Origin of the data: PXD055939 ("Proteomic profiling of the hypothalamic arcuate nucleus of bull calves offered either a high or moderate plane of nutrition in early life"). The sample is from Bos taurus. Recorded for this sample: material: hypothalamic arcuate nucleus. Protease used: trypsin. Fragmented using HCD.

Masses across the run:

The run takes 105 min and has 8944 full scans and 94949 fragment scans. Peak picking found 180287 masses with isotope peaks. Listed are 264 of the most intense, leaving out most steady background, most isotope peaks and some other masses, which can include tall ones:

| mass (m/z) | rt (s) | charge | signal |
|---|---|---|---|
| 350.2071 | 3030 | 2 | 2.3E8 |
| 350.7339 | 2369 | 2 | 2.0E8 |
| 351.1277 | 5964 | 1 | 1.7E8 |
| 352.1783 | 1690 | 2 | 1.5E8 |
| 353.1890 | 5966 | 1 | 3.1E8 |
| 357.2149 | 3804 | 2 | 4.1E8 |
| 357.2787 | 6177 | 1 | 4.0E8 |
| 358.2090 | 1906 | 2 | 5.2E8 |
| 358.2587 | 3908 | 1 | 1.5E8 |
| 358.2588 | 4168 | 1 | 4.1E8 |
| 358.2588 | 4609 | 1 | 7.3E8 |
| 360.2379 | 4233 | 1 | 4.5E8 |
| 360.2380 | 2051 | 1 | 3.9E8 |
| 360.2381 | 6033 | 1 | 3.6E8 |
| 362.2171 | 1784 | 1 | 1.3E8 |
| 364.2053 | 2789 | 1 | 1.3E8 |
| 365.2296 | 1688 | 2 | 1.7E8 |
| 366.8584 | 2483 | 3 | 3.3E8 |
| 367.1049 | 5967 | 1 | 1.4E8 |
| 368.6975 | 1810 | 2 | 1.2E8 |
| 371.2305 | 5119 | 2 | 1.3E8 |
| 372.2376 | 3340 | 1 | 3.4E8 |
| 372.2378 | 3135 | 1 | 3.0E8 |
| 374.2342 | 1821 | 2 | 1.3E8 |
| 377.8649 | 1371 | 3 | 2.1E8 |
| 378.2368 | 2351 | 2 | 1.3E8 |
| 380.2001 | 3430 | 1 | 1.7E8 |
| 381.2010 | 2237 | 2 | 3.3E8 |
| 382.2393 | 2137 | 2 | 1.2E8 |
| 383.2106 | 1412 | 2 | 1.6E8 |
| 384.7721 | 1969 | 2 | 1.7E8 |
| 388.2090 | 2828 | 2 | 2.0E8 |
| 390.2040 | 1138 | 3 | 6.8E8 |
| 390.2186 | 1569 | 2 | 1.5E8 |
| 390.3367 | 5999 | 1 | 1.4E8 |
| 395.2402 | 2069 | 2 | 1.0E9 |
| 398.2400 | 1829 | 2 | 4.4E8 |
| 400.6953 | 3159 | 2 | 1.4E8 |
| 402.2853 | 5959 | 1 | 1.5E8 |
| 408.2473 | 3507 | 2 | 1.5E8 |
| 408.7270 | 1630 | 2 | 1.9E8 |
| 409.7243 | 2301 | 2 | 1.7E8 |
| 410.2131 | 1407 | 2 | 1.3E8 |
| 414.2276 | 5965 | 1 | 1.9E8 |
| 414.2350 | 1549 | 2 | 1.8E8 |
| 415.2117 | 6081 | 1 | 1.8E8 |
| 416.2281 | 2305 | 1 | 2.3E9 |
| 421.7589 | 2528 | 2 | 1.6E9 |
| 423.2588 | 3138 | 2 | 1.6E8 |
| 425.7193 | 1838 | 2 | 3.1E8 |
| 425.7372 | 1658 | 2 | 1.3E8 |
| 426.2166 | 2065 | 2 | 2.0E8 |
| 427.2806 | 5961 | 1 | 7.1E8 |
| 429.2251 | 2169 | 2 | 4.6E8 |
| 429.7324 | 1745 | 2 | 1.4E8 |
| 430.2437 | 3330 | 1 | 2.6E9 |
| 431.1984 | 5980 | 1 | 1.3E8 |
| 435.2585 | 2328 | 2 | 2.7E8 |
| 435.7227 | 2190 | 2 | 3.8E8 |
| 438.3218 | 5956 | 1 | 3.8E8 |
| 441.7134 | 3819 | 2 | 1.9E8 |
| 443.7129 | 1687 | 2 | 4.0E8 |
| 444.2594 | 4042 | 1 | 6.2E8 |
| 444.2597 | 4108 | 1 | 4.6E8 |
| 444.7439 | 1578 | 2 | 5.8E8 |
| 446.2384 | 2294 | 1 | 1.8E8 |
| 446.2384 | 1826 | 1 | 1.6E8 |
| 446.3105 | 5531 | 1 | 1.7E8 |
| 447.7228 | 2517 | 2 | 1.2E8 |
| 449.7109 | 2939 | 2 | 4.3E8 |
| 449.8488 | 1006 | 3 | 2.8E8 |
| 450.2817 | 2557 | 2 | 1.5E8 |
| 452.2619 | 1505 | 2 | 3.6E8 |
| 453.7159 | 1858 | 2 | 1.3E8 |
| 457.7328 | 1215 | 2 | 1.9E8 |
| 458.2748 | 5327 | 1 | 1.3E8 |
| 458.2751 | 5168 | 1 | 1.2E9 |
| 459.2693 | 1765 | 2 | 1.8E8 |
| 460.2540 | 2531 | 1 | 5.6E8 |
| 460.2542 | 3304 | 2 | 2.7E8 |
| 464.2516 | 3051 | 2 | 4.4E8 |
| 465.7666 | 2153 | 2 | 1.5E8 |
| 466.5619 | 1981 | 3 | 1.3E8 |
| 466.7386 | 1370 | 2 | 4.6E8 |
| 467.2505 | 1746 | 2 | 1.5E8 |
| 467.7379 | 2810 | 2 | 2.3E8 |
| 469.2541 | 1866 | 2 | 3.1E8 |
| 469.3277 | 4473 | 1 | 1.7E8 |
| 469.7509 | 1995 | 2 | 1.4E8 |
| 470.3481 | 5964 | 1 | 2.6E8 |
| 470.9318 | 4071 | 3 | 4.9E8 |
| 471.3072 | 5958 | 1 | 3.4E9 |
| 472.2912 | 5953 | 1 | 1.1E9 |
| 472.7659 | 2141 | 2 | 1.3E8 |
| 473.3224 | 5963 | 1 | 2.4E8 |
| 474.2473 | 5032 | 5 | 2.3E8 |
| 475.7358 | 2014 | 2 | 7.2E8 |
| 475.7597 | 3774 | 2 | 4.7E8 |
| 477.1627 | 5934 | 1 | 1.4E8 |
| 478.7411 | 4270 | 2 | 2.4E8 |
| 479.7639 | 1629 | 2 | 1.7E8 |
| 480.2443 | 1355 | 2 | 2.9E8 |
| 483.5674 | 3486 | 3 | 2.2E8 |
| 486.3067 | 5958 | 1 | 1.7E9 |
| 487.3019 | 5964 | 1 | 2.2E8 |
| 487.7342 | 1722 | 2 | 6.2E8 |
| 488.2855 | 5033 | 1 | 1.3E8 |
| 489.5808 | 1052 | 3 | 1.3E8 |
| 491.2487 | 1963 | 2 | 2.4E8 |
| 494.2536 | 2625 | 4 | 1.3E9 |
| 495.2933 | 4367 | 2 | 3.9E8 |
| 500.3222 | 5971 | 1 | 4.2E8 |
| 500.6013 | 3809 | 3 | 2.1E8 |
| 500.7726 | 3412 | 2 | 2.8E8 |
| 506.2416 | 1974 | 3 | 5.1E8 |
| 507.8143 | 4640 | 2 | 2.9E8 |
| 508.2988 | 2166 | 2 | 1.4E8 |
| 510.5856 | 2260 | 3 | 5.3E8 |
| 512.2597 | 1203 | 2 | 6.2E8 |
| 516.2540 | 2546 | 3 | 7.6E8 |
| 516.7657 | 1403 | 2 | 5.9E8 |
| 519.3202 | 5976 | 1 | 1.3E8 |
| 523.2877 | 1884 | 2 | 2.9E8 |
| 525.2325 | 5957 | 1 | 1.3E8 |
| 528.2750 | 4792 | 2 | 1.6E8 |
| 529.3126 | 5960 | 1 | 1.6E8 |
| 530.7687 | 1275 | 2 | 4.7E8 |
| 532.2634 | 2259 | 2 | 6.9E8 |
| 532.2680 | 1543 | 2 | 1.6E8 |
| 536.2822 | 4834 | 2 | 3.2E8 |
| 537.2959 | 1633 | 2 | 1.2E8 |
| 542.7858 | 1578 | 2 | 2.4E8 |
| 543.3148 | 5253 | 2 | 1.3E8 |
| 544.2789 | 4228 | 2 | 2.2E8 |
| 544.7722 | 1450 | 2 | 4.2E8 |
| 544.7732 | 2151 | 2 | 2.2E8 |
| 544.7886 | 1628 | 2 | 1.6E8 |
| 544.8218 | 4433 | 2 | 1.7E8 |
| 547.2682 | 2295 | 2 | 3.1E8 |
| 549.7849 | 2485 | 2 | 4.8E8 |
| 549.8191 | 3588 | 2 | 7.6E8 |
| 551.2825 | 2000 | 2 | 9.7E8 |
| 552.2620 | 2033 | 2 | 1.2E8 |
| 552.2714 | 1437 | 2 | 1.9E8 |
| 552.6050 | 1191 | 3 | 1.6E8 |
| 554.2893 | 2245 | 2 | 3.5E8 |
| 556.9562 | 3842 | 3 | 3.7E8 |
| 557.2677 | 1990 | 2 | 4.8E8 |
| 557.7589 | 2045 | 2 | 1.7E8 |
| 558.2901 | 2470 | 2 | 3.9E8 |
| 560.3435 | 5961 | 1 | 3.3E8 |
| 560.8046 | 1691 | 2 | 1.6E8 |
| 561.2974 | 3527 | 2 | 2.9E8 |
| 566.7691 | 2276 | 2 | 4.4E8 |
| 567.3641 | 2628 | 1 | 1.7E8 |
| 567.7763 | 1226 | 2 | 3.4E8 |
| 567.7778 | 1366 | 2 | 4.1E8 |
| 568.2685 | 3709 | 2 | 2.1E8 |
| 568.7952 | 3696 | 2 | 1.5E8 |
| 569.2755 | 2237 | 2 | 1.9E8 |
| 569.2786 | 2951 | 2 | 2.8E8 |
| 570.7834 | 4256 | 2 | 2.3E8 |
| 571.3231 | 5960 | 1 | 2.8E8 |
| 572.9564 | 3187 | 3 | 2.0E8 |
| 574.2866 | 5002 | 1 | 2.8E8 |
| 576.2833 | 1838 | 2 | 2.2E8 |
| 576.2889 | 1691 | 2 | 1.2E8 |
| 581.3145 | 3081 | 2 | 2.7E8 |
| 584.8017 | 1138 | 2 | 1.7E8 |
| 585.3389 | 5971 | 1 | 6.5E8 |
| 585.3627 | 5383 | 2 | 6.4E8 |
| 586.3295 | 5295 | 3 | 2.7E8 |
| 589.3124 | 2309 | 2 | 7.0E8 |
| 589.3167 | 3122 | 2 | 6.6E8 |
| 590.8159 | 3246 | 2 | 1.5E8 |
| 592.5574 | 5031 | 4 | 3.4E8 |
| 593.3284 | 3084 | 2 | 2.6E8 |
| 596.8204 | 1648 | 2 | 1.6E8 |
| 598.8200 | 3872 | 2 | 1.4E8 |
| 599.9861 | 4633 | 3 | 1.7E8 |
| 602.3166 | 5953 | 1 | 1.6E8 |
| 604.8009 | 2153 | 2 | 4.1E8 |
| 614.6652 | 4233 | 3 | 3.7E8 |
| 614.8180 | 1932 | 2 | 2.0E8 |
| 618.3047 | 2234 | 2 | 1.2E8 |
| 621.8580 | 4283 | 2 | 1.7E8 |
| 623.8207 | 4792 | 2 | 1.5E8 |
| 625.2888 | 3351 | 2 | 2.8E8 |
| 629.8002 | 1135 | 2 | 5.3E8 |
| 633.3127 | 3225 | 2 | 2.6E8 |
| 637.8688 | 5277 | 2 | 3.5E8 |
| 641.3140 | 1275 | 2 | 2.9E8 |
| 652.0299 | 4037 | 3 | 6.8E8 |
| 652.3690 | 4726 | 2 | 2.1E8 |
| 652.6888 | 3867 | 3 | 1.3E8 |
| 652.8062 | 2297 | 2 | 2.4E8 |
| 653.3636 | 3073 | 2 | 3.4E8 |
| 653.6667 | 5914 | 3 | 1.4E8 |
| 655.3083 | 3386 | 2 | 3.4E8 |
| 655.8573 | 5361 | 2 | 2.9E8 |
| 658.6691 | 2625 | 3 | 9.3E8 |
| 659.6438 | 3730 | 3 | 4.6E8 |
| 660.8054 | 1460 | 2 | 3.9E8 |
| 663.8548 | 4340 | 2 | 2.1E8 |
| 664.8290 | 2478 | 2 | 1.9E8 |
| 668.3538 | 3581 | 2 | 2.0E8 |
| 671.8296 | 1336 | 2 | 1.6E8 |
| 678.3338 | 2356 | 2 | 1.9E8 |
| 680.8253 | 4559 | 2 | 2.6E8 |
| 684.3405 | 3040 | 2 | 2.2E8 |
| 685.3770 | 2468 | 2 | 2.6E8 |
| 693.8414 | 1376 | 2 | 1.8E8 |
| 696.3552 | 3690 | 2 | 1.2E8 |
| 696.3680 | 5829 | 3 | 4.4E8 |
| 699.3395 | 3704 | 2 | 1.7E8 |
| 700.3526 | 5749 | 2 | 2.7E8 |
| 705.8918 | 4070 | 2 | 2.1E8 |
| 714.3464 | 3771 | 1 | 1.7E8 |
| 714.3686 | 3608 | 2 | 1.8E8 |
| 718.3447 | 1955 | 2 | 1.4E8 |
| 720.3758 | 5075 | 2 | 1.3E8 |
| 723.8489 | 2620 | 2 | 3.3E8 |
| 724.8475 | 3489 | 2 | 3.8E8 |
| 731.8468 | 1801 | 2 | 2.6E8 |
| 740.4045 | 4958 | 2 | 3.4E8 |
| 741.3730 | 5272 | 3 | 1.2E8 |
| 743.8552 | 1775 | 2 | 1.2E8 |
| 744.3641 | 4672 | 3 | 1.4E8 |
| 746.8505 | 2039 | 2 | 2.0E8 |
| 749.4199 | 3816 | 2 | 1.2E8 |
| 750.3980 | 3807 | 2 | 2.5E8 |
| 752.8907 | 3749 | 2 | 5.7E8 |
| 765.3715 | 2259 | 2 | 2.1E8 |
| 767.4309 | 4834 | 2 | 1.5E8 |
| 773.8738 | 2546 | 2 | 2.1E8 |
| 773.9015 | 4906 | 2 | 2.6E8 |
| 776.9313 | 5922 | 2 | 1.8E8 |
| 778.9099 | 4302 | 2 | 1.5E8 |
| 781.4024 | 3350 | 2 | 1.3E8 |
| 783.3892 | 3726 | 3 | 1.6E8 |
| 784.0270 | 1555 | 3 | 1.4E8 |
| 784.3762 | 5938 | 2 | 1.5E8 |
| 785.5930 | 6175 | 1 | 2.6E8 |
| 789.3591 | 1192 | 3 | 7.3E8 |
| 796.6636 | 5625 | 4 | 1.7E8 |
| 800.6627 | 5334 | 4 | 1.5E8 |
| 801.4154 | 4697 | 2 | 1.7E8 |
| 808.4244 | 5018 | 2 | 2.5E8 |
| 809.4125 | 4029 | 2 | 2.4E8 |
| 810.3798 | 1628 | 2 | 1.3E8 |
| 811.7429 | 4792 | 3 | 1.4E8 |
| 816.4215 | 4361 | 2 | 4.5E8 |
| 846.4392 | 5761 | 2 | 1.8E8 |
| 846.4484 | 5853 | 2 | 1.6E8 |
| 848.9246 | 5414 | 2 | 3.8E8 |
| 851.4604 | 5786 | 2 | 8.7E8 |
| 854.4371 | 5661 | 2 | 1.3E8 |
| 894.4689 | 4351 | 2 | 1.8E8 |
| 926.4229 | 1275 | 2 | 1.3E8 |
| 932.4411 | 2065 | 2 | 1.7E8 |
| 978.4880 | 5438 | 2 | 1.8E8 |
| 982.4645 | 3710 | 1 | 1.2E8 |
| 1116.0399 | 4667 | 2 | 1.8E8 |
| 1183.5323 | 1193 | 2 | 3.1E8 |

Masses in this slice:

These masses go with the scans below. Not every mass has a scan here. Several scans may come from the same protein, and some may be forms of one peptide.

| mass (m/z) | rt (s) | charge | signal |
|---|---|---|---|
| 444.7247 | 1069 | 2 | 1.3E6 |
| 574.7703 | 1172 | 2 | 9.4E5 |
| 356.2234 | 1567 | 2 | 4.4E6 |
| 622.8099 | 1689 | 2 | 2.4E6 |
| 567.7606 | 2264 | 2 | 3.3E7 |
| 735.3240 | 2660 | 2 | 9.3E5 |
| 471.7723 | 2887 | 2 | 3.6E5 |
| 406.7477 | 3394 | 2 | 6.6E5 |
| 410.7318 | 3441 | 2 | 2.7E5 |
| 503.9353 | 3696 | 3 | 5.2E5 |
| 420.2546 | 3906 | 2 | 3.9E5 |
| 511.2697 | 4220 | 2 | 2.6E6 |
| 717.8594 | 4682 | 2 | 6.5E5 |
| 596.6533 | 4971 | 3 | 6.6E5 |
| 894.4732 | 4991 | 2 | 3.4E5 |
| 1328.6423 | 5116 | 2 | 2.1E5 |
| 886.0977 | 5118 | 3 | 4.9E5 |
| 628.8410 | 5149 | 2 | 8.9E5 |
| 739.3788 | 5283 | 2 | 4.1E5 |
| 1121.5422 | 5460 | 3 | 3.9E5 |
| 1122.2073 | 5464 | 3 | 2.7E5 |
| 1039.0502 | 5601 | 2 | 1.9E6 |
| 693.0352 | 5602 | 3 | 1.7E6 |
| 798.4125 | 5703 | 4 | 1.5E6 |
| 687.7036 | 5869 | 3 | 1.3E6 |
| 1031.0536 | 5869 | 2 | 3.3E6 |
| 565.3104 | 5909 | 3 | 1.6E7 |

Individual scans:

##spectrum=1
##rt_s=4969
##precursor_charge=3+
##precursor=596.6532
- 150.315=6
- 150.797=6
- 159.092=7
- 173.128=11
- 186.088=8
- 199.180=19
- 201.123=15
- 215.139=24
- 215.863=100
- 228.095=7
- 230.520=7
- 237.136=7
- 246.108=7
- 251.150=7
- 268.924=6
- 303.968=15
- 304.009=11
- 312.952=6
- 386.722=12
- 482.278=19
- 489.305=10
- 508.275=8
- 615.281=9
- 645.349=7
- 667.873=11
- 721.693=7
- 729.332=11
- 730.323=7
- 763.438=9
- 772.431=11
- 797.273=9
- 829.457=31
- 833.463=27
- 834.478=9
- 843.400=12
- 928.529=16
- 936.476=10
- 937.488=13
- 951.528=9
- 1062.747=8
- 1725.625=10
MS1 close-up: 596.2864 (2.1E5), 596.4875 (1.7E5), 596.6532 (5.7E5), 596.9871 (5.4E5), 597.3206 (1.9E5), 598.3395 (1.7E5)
Proposed sequence: QFASQANIVGPWIQTK
ID confidence: 90%
Labelled peaks: 489.305 -> y4, 772.431 -> y6 +PW, 386.722 -> y6++, 829.457 -> y7 +G, 928.529 -> y8 +V, 615.281 -> b6-H2O, 729.332 -> b7-H2O, 730.323 -> b7-NH3, 843.400 -> b8-NH3, 159.092 -> imm(W)

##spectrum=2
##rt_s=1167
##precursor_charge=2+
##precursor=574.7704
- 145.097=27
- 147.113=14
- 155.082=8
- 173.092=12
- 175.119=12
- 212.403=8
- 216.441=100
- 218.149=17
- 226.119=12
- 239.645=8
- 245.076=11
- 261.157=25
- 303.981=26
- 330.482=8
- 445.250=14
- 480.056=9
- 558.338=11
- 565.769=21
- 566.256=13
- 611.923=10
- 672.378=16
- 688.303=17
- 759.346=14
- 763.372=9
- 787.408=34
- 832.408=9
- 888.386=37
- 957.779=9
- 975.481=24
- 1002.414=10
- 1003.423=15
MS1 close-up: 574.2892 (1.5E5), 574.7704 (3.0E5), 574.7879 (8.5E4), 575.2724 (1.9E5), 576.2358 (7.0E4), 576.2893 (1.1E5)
Proposed sequence: RSWEEAENK
ID confidence: 98%
Labelled peaks: 147.113 -> y1 +K, 261.157 -> y2 +N, 688.303 -> b5, 759.346 -> b6 +A, 888.386 -> b7 +E, 565.769 -> prec-H2O++, 566.256 -> prec-NH3++

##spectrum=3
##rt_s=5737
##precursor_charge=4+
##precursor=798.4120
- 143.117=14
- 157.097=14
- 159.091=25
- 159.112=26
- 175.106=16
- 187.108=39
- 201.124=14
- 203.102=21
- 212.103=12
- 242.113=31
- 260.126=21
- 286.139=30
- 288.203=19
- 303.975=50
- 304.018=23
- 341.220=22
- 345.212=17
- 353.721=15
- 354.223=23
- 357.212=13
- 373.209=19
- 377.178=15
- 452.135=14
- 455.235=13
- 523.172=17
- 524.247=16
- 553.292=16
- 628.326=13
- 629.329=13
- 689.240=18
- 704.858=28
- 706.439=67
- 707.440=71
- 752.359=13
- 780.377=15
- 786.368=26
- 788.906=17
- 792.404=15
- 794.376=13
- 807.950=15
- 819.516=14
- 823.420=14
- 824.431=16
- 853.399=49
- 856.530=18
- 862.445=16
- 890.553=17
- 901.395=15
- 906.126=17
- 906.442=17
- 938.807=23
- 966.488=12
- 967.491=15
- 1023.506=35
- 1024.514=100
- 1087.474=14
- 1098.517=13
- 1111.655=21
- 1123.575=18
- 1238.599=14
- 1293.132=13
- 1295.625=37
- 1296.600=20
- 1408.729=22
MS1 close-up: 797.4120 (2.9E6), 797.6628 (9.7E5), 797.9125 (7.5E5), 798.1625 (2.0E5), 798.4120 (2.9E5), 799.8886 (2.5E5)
Proposed sequence: no confident match

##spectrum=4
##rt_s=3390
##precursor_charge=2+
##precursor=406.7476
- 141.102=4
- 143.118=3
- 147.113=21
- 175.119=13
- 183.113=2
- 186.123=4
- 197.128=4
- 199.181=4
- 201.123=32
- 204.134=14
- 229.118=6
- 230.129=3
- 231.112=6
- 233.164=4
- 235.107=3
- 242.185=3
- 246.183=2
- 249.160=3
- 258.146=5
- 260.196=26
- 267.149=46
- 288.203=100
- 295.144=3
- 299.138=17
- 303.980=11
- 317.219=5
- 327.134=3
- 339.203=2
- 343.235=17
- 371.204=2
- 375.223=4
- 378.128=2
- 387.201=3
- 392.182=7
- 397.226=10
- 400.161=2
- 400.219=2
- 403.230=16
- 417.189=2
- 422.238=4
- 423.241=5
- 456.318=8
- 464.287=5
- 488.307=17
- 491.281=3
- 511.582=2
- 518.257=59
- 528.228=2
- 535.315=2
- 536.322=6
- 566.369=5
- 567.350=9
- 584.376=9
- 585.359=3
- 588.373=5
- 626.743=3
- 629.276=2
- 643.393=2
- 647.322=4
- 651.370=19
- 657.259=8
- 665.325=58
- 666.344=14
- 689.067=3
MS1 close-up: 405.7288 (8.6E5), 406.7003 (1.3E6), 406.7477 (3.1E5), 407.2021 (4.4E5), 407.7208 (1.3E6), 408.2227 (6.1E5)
Proposed sequence: DLQLPVK
ID confidence: 95%
Labelled peaks: 147.113 -> y1 +K, 246.183 -> y2 +V, 343.235 -> y3 +P, 456.318 -> y4 +L, 584.376 -> y5 +Q, 229.118 -> b2 +DL, 567.350 -> y5-NH3, 201.123 -> a2
Probably co-isolated: DFHQEVFLGK/3 at m/z 407.21, with 204.134 -> y2, 317.219 -> y3, 400.161 -> b3, 464.287 -> y4, 657.259 -> b5

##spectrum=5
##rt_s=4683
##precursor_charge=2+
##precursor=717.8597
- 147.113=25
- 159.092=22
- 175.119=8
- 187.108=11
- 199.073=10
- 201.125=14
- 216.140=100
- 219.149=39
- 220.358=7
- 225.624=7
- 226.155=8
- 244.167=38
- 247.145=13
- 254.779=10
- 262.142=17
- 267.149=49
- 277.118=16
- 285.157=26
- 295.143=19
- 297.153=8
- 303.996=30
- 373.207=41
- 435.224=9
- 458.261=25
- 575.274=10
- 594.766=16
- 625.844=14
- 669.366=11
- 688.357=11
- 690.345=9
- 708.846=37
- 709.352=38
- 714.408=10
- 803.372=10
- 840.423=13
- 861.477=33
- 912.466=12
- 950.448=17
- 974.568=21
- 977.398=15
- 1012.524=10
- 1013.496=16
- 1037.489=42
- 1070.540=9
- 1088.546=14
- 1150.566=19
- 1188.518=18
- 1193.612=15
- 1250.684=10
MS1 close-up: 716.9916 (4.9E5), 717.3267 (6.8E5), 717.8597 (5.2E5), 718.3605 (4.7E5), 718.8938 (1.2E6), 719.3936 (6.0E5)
Proposed sequence: QGVLSFDLSDPEK
ID confidence: 98%
Labelled peaks: 147.113 -> y1 +K, 373.207 -> y3 +PE, 575.274 -> y5 +SD, 688.357 -> y6 +L, 803.372 -> y7 +D, 950.448 -> y8 +F, 1037.489 -> y9 +S, 1150.566 -> y10 +L, 285.157 -> b3 +QGV, 267.149 -> b3-H2O, 708.846 -> prec-H2O++, 709.352 -> prec-NH3++

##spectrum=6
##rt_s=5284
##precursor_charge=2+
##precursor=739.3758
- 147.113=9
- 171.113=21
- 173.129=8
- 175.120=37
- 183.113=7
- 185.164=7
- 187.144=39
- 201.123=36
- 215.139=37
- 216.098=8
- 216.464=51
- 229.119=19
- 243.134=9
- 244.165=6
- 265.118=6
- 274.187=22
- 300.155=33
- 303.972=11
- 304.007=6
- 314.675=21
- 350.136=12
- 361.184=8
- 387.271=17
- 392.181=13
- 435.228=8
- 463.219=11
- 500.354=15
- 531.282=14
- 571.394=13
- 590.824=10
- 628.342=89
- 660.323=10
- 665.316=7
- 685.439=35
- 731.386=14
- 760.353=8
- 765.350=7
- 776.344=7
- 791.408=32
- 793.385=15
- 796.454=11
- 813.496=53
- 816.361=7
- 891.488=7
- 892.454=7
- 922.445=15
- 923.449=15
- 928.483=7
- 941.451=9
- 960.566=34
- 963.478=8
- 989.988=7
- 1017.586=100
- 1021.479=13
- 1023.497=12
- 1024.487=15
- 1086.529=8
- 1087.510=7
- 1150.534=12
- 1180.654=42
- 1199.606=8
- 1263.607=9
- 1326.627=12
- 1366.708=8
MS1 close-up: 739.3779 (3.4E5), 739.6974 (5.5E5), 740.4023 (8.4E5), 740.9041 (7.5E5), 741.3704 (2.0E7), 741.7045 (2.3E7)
Proposed sequence: TLLEEVQELEM[+15.9949]K
ID confidence: 90%
Labelled peaks: 147.113 -> y1 +K, 665.316 -> y5, 793.385 -> y6 +Q, 892.454 -> y7 +V, 1021.479 -> y8 +E, 1150.534 -> y9 +E, 1263.607 -> y10 +L, 215.139 -> b2 +TL, 776.344 -> y6-NH3, 1086.529 -> y9-CH4SO, 187.144 -> a2
Probably co-isolated: DLYANTVLSGGTTMYPGIADR/3 at m/z 739.03, with 175.120 -> y1, 229.119 -> b2, 361.184 -> y3, 392.181 -> b3, 463.219 -> b4, 628.342 -> y6, 791.408 -> y7, 922.445 -> y8, 1023.497 -> y9

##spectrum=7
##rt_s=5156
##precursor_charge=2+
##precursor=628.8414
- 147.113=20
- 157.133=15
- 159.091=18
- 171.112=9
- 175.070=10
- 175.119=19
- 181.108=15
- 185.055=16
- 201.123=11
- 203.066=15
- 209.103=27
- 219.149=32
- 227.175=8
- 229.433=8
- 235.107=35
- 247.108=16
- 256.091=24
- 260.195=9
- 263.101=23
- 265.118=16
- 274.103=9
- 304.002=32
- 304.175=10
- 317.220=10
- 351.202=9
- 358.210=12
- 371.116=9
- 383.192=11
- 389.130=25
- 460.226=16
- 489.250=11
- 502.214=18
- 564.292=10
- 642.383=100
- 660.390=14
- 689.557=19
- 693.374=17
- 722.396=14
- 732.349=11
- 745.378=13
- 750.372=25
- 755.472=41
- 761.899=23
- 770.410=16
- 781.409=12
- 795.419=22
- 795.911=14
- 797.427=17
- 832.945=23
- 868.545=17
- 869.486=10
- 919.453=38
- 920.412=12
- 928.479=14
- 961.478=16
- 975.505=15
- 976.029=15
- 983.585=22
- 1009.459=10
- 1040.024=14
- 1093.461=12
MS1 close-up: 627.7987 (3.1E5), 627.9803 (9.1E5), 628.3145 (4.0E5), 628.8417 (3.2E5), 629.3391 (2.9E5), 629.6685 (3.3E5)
Proposed sequence: DSADLLPLDGLK
ID confidence: 99%
Labelled peaks: 147.113 -> y1 +K, 260.195 -> y2 +L, 317.220 -> y3 +G, 642.383 -> y6 +PLD, 755.472 -> y7 +L, 868.545 -> y8 +L, 983.585 -> y9 +D, 203.066 -> b2 +DS, 274.103 -> b3 +A, 389.130 -> b4 +D, 502.214 -> b5 +L, 185.055 -> b2-H2O, 256.091 -> b3-H2O, 371.116 -> b4-H2O, 175.070 -> a2, 383.192 -> int(PLDG)

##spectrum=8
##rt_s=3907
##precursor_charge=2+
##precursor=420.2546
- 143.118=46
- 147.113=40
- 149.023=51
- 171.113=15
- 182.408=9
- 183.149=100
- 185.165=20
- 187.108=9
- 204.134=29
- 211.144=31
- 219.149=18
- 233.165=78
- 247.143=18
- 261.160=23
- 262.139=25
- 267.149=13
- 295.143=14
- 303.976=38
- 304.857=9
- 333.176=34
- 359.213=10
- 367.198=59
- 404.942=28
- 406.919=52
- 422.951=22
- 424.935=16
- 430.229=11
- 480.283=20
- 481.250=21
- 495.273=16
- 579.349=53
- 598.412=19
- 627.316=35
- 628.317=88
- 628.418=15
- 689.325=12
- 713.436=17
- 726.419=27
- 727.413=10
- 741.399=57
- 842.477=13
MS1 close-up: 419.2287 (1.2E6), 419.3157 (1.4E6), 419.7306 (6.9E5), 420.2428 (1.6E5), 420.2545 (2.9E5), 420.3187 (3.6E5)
Proposed sequence: LFVIYGK
ID confidence: 99%
Labelled peaks: 147.113 -> y1 +K, 204.134 -> y2 +G, 367.198 -> y3 +Y, 480.283 -> y4 +I, 579.349 -> y5 +V, 726.419 -> y6 +F, 261.160 -> b2 +LF, 187.108 -> y2-NH3, 233.165 -> a2

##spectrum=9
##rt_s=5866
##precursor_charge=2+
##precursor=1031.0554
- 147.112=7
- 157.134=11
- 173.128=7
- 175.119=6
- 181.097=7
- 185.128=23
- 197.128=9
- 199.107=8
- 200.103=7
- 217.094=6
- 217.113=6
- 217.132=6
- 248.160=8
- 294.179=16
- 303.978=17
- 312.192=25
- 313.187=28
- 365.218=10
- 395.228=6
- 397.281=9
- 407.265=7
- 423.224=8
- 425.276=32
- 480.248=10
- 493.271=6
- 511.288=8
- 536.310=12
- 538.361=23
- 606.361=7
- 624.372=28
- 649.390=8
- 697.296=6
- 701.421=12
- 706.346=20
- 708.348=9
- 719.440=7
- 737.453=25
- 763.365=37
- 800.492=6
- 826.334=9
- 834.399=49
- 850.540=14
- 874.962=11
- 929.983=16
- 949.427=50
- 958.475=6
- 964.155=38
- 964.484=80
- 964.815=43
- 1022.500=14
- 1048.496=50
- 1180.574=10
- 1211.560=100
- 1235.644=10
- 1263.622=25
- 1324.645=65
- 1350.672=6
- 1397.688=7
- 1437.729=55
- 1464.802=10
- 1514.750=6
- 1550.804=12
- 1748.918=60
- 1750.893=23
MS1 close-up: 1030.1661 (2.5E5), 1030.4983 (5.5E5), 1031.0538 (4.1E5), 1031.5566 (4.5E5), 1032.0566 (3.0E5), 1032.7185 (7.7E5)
Proposed sequence: IAQPTLLLYVDAGPETMTK
ID confidence: 99%
Labelled peaks: 147.112 -> y1 +K, 248.160 -> y2 +T, 480.248 -> y4 +TM, 706.346 -> y6 +PE, 763.365 -> y7 +G, 834.399 -> y8 +A, 949.427 -> y9 +D, 1048.496 -> y10 +V, 1211.560 -> y11 +Y, 1324.645 -> y12 +L, 1437.729 -> y13 +L, 1550.804 -> y14 +L, 1748.918 -> y16 +PT, 874.962 -> y16++, 185.128 -> b2 +IA, 313.187 -> b3 +Q, 511.288 -> b5 +PT, 624.372 -> b6 +L, 737.453 -> b7 +L, 850.540 -> b8 +L, 929.983 -> y17-H2O++, 493.271 -> b5-H2O, 606.361 -> b6-H2O, 719.440 -> b7-H2O, 157.134 -> a2, 181.097 -> int(PT-H2O), 199.107 -> int(PT), 200.103 -> int(AQ), 294.179 -> int(PTL-H2O), 312.192 -> int(PTL), 425.276 -> int(PTLL), 538.361 -> int(PTLLL), 701.421 -> int(PTLLLY)

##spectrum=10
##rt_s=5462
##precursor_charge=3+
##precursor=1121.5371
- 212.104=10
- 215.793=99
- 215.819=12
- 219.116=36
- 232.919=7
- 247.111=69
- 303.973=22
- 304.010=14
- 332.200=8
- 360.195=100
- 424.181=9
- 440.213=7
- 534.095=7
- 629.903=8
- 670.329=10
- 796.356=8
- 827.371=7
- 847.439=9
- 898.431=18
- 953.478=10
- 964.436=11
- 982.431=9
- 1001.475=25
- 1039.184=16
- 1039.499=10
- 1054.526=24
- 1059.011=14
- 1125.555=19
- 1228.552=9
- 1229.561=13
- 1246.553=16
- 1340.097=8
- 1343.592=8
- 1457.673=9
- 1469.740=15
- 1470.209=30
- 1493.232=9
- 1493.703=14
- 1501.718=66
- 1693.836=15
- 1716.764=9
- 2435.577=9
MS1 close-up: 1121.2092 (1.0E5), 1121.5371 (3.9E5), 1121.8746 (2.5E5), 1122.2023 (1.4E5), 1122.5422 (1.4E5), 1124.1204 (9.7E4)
Proposed sequence: ALC[+57.0215]NHEASVTYPNPDPLETQAGVLDFYGQR
ID confidence: 90%
Labelled peaks: 360.195 -> y3 +GQR, 670.329 -> y5 +FY, 898.431 -> y7 +LD, 1054.526 -> y9 +GV, 1125.555 -> y10 +A, 1693.836 -> y15, 847.439 -> y15++, 953.478 -> y17++ +PD, 1059.011 -> y19++ +PN, 796.356 -> b7, 982.431 -> b9 +SV, 1246.553 -> b11 +TY, 1343.592 -> b12 +P, 1457.673 -> b13 +N, 1001.475 -> y18-H2O++, 964.436 -> b9-H2O, 1228.552 -> b11-H2O, 1493.703 -> b27-NH3++, 424.181 -> int(PNPD), 1229.561 -> b11-H2O isotope

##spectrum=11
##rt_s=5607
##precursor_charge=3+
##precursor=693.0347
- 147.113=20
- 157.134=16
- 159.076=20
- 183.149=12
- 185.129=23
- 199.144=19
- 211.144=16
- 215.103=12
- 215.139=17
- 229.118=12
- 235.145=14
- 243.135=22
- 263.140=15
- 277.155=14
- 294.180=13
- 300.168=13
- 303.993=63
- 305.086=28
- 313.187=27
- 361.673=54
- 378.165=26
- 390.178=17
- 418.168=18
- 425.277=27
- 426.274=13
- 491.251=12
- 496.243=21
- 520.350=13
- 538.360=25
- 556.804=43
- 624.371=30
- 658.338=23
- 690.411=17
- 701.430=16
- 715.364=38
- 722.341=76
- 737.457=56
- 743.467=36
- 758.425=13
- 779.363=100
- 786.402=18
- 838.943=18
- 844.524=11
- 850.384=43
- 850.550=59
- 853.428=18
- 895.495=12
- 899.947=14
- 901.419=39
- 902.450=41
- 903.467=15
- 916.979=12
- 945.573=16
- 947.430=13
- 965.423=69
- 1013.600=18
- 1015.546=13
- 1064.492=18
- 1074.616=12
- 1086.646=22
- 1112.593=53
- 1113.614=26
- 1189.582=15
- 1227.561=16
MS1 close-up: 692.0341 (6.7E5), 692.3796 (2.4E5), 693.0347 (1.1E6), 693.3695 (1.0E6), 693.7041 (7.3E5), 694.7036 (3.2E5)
Relative to scan 9, this peptide measures about 15.99 Da heavier. The peaks in common include that scan's b2, b3, b6, b7, b8 and y1. Moved by the same mass: scan 9's y4 to 496.243, y6 to 722.341, y7 to 779.363, y9 to 965.423, y10 to 1064.492.
Proposed sequence: IAQPTLLLYVDAGPETM[+15.9949]TK
ID confidence: 99%
Labelled peaks: 147.113 -> y1 +K, 496.243 -> y4 +TM[+15.9949]T, 722.341 -> y6 +PE, 361.673 -> y6++, 779.363 -> y7 +G, 390.178 -> y7++, 965.423 -> y9 +DA, 1064.492 -> y10 +V, 1227.561 -> y11 +Y, 185.129 -> b2 +IA, 313.187 -> b3 +Q, 624.371 -> b6 +PTL, 737.457 -> b7 +L, 850.550 -> b8 +L, 1013.600 -> b9 +Y, 378.165 -> y3-NH3, 658.338 -> y6-CH4SO, 715.364 -> y7-CH4SO, 786.402 -> y8-CH4SO, 157.134 -> a2, 215.103 -> int(VD), 215.139 -> int(TL), 235.145 -> int(YV-CO), 263.140 -> int(YV), 277.155 -> int(LY), 425.277 -> int(PTLL), 491.251 -> int(LYVD), 538.360 -> int(PTLLL)
Probably co-isolated: VVIETGAVPIFIK/2 at m/z 693.42, with 199.144 -> b2, 520.350 -> y4, 844.524 -> y8, 945.573 -> y9, 1074.616 -> y10

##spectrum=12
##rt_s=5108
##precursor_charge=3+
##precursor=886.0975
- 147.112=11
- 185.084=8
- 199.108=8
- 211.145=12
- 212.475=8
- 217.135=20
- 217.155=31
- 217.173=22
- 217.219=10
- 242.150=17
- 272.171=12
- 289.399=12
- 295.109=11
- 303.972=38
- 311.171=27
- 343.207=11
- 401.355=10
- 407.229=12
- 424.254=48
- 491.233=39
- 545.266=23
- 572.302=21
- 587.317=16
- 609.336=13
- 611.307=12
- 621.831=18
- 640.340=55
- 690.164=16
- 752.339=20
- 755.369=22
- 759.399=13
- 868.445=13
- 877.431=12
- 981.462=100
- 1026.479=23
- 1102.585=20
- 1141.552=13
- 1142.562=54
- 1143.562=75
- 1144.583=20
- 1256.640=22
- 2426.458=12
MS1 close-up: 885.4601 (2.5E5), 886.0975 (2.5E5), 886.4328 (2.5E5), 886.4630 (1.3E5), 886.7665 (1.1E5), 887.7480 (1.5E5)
Proposed sequence: GAIYSIPIIEDGGGGSSTPEDPAEAPR
ID confidence: 90%
Labelled peaks: 272.171 -> y2 +PR, 343.207 -> y3 +A, 640.340 -> y6 +PAE, 755.369 -> y7 +D, 981.462 -> y9 +PE, 491.233 -> y9++, 1026.479 -> y21++, 242.150 -> b3 +GAI, 587.317 -> b6-H2O

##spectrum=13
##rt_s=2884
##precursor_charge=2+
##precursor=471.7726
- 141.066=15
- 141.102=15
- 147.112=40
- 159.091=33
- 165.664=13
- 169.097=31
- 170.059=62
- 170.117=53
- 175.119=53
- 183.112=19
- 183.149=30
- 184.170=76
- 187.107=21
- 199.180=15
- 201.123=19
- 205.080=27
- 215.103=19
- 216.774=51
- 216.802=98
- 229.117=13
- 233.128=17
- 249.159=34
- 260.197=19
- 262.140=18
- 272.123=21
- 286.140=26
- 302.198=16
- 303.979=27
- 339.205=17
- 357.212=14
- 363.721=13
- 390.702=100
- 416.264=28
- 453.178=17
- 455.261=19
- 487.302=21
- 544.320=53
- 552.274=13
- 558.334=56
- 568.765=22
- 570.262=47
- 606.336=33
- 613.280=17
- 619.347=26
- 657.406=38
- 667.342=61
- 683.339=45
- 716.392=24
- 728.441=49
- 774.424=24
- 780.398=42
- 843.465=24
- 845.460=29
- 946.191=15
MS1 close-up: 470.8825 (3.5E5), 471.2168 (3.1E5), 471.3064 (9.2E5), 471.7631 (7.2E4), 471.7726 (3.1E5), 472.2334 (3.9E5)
Proposed sequence: VDGLAALQR
ID confidence: 99%
Labelled peaks: 175.119 -> y1 +R, 416.264 -> y3 +LQ, 487.302 -> y4 +A, 558.334 -> y5 +A, 728.441 -> y7 +GL, 843.465 -> y8 +D, 215.103 -> b2 +VD, 272.123 -> b3 +G, 187.107 -> a2

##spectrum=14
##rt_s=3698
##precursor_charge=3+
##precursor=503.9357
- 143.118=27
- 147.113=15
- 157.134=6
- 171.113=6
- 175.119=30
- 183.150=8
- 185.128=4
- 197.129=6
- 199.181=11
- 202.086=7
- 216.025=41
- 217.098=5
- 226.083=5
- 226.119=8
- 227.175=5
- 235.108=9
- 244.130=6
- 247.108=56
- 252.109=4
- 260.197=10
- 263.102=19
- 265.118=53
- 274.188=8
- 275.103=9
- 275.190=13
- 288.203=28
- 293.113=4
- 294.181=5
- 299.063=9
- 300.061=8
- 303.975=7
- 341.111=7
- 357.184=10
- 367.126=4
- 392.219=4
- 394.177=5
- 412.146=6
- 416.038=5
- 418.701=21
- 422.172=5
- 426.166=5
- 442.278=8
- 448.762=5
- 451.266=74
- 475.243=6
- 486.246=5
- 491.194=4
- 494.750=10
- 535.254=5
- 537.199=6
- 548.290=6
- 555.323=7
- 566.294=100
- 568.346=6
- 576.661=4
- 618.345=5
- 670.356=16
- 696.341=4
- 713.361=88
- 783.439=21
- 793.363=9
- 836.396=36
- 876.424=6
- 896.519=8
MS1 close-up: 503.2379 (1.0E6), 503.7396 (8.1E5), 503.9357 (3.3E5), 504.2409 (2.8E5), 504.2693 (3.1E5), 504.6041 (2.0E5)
Proposed sequence: ENDAALIIDGHTLK
ID confidence: 90%
Labelled peaks: 147.113 -> y1 +K, 260.197 -> y2 +L, 555.323 -> y5 +GHT, 670.356 -> y6 +D, 783.439 -> y7 +I, 392.219 -> y7++, 896.519 -> y8 +I, 448.762 -> y8++, 226.083 -> b2-H2O, 341.111 -> b3-H2O, 412.146 -> b4-H2O
Probably co-isolated: EYFDYIR/2 at m/z 503.24, with 175.119 -> y1, 288.203 -> y2, 293.113 -> b2, 451.266 -> y3, 566.294 -> y4, 713.361 -> y5, 876.424 -> y6

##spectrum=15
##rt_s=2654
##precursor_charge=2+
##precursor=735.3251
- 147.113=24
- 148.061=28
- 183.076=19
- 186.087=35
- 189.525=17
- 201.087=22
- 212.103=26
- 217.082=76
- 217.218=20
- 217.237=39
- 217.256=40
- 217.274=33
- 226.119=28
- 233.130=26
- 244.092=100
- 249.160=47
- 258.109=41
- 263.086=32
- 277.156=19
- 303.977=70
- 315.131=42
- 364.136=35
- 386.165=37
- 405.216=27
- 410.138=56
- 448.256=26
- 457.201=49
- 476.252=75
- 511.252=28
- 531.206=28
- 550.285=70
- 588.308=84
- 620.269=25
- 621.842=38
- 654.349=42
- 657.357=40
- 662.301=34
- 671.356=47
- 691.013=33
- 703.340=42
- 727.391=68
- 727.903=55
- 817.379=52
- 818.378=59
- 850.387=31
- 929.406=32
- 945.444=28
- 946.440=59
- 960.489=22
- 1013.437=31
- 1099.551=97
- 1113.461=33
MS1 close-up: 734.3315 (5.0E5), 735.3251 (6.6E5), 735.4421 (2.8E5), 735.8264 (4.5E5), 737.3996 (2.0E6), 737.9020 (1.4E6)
Proposed sequence: unknown

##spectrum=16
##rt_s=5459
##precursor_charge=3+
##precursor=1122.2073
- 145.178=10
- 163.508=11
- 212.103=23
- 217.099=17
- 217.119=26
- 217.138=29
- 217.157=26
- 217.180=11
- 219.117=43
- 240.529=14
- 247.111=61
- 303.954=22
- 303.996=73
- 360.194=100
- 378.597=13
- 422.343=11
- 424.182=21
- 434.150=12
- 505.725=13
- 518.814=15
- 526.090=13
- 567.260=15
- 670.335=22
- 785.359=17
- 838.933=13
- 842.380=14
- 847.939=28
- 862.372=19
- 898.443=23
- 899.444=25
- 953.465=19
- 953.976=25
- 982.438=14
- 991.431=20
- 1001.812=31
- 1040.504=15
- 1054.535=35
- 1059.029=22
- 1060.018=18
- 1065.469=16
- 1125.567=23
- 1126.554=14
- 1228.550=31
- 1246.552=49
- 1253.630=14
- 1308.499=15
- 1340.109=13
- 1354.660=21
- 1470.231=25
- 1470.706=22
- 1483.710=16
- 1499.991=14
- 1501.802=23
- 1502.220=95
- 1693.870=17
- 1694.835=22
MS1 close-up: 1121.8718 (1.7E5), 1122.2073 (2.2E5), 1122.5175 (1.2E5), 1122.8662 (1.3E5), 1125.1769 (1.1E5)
Proposed sequence: ALC[+57.0215]NHEASVTYPNPDPLETQAGVLDFYGQR picked at isotope +2
ID confidence: 90%
Labelled peaks: 360.194 -> y3 +GQR, 670.335 -> y5 +FY, 785.359 -> y6 +D, 898.443 -> y7 +L, 1054.535 -> y9 +GV, 1125.567 -> y10 +A, 1253.630 -> y11 +Q, 1354.660 -> y12 +T, 1483.710 -> y13 +E, 1693.870 -> y15 +PL, 953.465 -> y17++ +PD, 1059.029 -> y19++ +PN, 982.438 -> b9, 1246.552 -> b11 +TY, 1502.220 -> b27++, 838.933 -> y15-NH3++, 1065.469 -> b10-H2O, 1228.550 -> b11-H2O, 212.103 -> int(PN), 424.182 -> int(PNPD), 899.444 -> y7 isotope

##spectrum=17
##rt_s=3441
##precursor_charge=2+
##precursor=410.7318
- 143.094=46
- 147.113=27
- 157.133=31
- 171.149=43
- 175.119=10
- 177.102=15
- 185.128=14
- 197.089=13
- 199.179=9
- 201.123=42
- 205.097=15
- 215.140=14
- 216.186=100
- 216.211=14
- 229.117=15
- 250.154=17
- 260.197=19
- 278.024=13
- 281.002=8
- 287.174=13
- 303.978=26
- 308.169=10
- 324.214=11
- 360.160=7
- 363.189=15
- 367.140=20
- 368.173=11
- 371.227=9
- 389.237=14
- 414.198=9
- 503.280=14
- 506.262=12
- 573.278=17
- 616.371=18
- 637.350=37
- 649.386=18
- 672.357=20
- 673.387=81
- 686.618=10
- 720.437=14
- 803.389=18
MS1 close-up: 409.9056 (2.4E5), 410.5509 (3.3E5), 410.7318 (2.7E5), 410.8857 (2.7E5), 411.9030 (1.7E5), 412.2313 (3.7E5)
Proposed sequence: FGLNELK
ID confidence: 99%
Labelled peaks: 147.113 -> y1 +K, 260.197 -> y2 +L, 389.237 -> y3 +E, 503.280 -> y4 +N, 616.371 -> y5 +L, 673.387 -> y6 +G, 205.097 -> b2 +FG, 371.227 -> y3-H2O, 177.102 -> a2, 414.198 -> int(GLNE)

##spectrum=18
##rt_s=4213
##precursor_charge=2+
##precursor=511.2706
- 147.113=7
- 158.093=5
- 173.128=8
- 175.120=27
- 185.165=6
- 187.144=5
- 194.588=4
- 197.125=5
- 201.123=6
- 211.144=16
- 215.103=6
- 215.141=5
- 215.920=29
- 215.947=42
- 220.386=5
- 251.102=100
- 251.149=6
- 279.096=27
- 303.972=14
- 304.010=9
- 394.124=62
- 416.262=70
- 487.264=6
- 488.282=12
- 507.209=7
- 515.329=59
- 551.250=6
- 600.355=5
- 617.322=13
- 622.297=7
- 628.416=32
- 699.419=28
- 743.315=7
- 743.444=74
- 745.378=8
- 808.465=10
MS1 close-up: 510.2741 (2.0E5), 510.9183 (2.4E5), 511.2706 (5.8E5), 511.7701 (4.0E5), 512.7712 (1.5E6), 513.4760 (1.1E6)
Proposed sequence: DYDLVGALR
ID confidence: 99%
Labelled peaks: 175.120 -> y1 +R, 416.262 -> y4 +GAL, 515.329 -> y5 +V, 628.416 -> y6 +L, 743.444 -> y7 +D, 279.096 -> b2 +DY, 394.124 -> b3 +D, 507.209 -> b4 +L, 158.093 -> y1-NH3, 251.102 -> a2

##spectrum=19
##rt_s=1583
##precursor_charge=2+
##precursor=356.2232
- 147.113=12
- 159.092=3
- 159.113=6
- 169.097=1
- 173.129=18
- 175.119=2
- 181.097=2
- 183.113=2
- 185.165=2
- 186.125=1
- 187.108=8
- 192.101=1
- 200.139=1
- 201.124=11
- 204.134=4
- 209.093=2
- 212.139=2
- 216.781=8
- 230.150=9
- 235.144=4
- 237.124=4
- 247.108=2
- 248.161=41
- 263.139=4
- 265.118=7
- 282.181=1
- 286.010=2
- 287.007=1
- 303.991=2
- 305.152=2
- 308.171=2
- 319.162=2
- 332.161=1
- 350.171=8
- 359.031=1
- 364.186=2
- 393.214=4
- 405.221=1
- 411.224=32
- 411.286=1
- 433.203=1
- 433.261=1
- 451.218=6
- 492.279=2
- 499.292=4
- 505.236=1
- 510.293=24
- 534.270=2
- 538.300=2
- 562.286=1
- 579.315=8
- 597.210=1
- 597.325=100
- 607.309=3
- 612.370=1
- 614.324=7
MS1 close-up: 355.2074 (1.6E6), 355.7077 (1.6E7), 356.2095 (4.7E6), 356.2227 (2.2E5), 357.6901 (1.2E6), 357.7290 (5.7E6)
Proposed sequence: VLGPPTK
ID confidence: 95%
Labelled peaks: 147.113 -> y1 +K, 248.161 -> y2 +T, 499.292 -> y5 +GPP, 612.370 -> y6 +L, 230.150 -> y2-H2O, 185.165 -> a2

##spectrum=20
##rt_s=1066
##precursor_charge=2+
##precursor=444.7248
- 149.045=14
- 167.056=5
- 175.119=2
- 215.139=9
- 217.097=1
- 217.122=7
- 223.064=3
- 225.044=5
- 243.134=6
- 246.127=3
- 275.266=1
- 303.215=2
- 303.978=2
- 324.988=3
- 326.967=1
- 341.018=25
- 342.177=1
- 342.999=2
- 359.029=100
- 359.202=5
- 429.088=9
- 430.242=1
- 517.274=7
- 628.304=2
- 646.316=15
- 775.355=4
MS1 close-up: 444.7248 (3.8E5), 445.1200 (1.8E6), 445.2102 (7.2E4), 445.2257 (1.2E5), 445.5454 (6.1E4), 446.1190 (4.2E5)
Proposed sequence: LEESAPSR
ID confidence: 99%
Labelled peaks: 175.119 -> y1 +R, 359.202 -> y3 +PS, 430.242 -> y4 +A, 517.274 -> y5 +S, 646.316 -> y6 +E, 775.355 -> y7 +E, 243.134 -> b2 +LE, 342.177 -> y3-NH3, 628.304 -> y6-H2O, 215.139 -> a2

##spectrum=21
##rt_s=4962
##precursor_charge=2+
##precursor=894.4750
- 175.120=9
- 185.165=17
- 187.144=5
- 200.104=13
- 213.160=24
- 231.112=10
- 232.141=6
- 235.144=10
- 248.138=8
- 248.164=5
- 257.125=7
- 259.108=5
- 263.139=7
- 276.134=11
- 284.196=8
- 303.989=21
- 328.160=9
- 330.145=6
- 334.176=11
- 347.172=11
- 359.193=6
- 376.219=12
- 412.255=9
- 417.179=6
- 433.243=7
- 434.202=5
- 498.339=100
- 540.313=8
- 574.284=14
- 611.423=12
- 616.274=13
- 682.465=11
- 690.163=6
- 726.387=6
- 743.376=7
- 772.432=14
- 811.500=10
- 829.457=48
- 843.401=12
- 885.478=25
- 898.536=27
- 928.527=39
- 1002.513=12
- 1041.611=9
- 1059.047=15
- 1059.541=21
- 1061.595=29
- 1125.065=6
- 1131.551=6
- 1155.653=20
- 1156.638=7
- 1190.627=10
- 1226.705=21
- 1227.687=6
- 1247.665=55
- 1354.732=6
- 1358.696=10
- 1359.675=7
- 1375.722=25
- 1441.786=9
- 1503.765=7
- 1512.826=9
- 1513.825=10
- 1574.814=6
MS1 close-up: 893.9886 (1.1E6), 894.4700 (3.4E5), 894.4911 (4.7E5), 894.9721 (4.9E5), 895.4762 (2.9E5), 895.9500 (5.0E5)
Same neutral mass as scan 1, at another charge and at about the same time. The peaks in common include that scan's y6, y7 and y8.
Proposed sequence: QFASQANIVGPWIQTK
ID confidence: 99%
Labelled peaks: 248.164 -> y2 +TK, 376.219 -> y3 +Q, 772.432 -> y6 +PWI, 829.457 -> y7 +G, 928.527 -> y8 +V, 1041.611 -> y9 +I, 1155.653 -> y10 +N, 1226.705 -> y11 +A, 1354.732 -> y12 +Q, 1441.786 -> y13 +S, 1512.826 -> y14 +A, 276.134 -> b2 +QF, 347.172 -> b3 +A, 434.202 -> b4 +S, 359.193 -> y3-NH3, 259.108 -> b2-NH3, 330.145 -> b3-NH3, 417.179 -> b4-NH3, 616.274 -> b6-NH3, 843.401 -> b8-NH3, 248.138 -> a2, 885.478 -> prec-H2O++, 1513.825 -> y14 isotope
Probably co-isolated: VLAQQGEYSEAIPILR/2 at m/z 893.99, with 175.120 -> y1, 213.160 -> b2, 284.196 -> b3, 412.255 -> b4, 498.339 -> y4, 540.313 -> b5, 611.423 -> y5, 682.465 -> y6, 811.500 -> y7, 898.536 -> y8, 1061.595 -> y9, 1247.665 -> y11, 1375.722 -> y12, 1574.814 -> y14

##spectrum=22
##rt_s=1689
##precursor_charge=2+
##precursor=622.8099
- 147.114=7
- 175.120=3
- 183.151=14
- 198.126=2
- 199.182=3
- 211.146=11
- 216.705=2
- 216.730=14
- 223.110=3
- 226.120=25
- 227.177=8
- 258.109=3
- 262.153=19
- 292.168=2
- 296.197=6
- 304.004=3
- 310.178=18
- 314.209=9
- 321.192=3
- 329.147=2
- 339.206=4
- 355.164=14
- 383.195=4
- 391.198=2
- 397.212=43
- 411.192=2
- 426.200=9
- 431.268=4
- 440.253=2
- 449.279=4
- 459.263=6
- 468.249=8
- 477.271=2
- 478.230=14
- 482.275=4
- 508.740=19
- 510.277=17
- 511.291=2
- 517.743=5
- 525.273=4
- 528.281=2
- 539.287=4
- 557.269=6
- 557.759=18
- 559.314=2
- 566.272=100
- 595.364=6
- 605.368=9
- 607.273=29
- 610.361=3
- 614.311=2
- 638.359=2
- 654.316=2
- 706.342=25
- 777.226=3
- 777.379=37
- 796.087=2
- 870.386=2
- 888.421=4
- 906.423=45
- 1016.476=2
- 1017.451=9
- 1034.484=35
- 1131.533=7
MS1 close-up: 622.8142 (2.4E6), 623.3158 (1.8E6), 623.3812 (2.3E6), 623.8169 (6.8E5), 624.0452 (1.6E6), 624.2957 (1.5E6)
Proposed sequence: LPQEAVESESR
ID confidence: 99%
Labelled peaks: 175.120 -> y1 +R, 262.153 -> y2 +S, 391.198 -> y3 +E, 478.230 -> y4 +S, 607.273 -> y5 +E, 706.342 -> y6 +V, 777.379 -> y7 +A, 906.423 -> y8 +E, 1034.484 -> y9 +Q, 517.743 -> y9++, 1131.533 -> y10 +P, 566.272 -> y10++, 211.146 -> b2 +LP, 339.206 -> b3 +Q, 468.249 -> b4 +E, 539.287 -> b5 +A, 638.359 -> b6 +V, 888.421 -> y8-H2O, 1016.476 -> y9-H2O, 1017.451 -> y9-NH3, 508.740 -> y9-H2O++, 557.269 -> y10-H2O++, 557.759 -> y10-NH3++, 321.192 -> b3-H2O, 183.151 -> a2, 440.253 -> a4, 511.291 -> a5, 610.361 -> a6, 198.126 -> int(PQ-CO), 226.120 -> int(PQ), 258.109 -> int(QE), 329.147 -> int(QEA), 355.164 -> int(PQE), 426.200 -> int(PQEA), 525.273 -> int(PQEAV), 654.316 -> int(PQEAVE)

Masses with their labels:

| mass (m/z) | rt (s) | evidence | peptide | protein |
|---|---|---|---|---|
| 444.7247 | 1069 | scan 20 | LEESAPSR | RDH11 |
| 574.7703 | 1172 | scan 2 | RSWEEAENK | BCAN |
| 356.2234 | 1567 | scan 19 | VLGPPTK | BCAN |
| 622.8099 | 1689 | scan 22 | LPQEAVESESR | BCAN |
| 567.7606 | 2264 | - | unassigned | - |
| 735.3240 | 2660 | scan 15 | unassigned | - |
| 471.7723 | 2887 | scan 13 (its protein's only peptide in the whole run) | VDGLAALQR | SLC25A35 (rests on one peptide) |
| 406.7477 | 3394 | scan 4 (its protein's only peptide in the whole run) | DLQLPVK | MTARC1 (rests on one peptide) |
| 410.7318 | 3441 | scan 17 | FGLNELK | ABCD3 |
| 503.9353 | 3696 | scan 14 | ENDAALIIDGHTLK | ATP8A2 |
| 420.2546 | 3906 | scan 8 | LFVIYGK | OSBPL2 |
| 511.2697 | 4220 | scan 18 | DYDLVGALR | SERPIND1 |
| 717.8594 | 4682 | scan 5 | QGVLSFDLSDPEK | TRAPPC11 |
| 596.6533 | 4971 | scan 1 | QFASQANIVGPWIQTK | ACTN4 |
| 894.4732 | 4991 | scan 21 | QFASQANIVGPWIQTK | ACTN4 |
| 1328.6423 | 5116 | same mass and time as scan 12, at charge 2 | GAIYSIPIIEDGGGGSSTPEDPAEAPR | BCAN |
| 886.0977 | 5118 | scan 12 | GAIYSIPIIEDGGGGSSTPEDPAEAPR | BCAN |
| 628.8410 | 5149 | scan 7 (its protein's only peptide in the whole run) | DSADLLPLDGLK | NRIP2 (rests on one peptide) |
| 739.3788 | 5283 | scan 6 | TLLEEVQELEM[+15.9949]K | ATP8A2 |
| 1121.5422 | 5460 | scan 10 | ALC[+57.0215]NHEASVTYPNPDPLETQAGVLDFYGQR | TRAPPC11 |
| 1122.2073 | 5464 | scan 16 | ALC[+57.0215]NHEASVTYPNPDPLETQAGVLDFYGQR picked at isotope +2 | TRAPPC11 |
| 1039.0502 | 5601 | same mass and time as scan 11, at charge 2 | IAQPTLLLYVDAGPETM[+15.9949]TK | AK1 |
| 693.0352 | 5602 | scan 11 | IAQPTLLLYVDAGPETM[+15.9949]TK | AK1 |
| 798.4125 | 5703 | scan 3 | unassigned | - |
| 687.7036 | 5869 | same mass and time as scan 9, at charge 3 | IAQPTLLLYVDAGPETMTK | AK1 |
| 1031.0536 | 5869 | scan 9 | IAQPTLLLYVDAGPETMTK | AK1 |
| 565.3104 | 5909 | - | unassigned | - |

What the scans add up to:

- Scans 2, 12, 19 and 22: 4 peptides of Brevican core protein (BCAN, Q28062). These scans cover residues 392-429, 536-542 and 708-716 of its 912 residues.
- Scans 5, 10 and 16: 2 peptides of Trafficking protein particle complex subunit 11 (TRAPPC11, A6QLC7). These scans cover residues 366-395 and 399-411 of its 1133 residues.
- Scans 6 and 14: 2 peptides of Phospholipid-transporting ATPase IB (ATP8A2, C7EXK4). These scans cover residues 717-730 and 1059-1070 of its 1148 residues.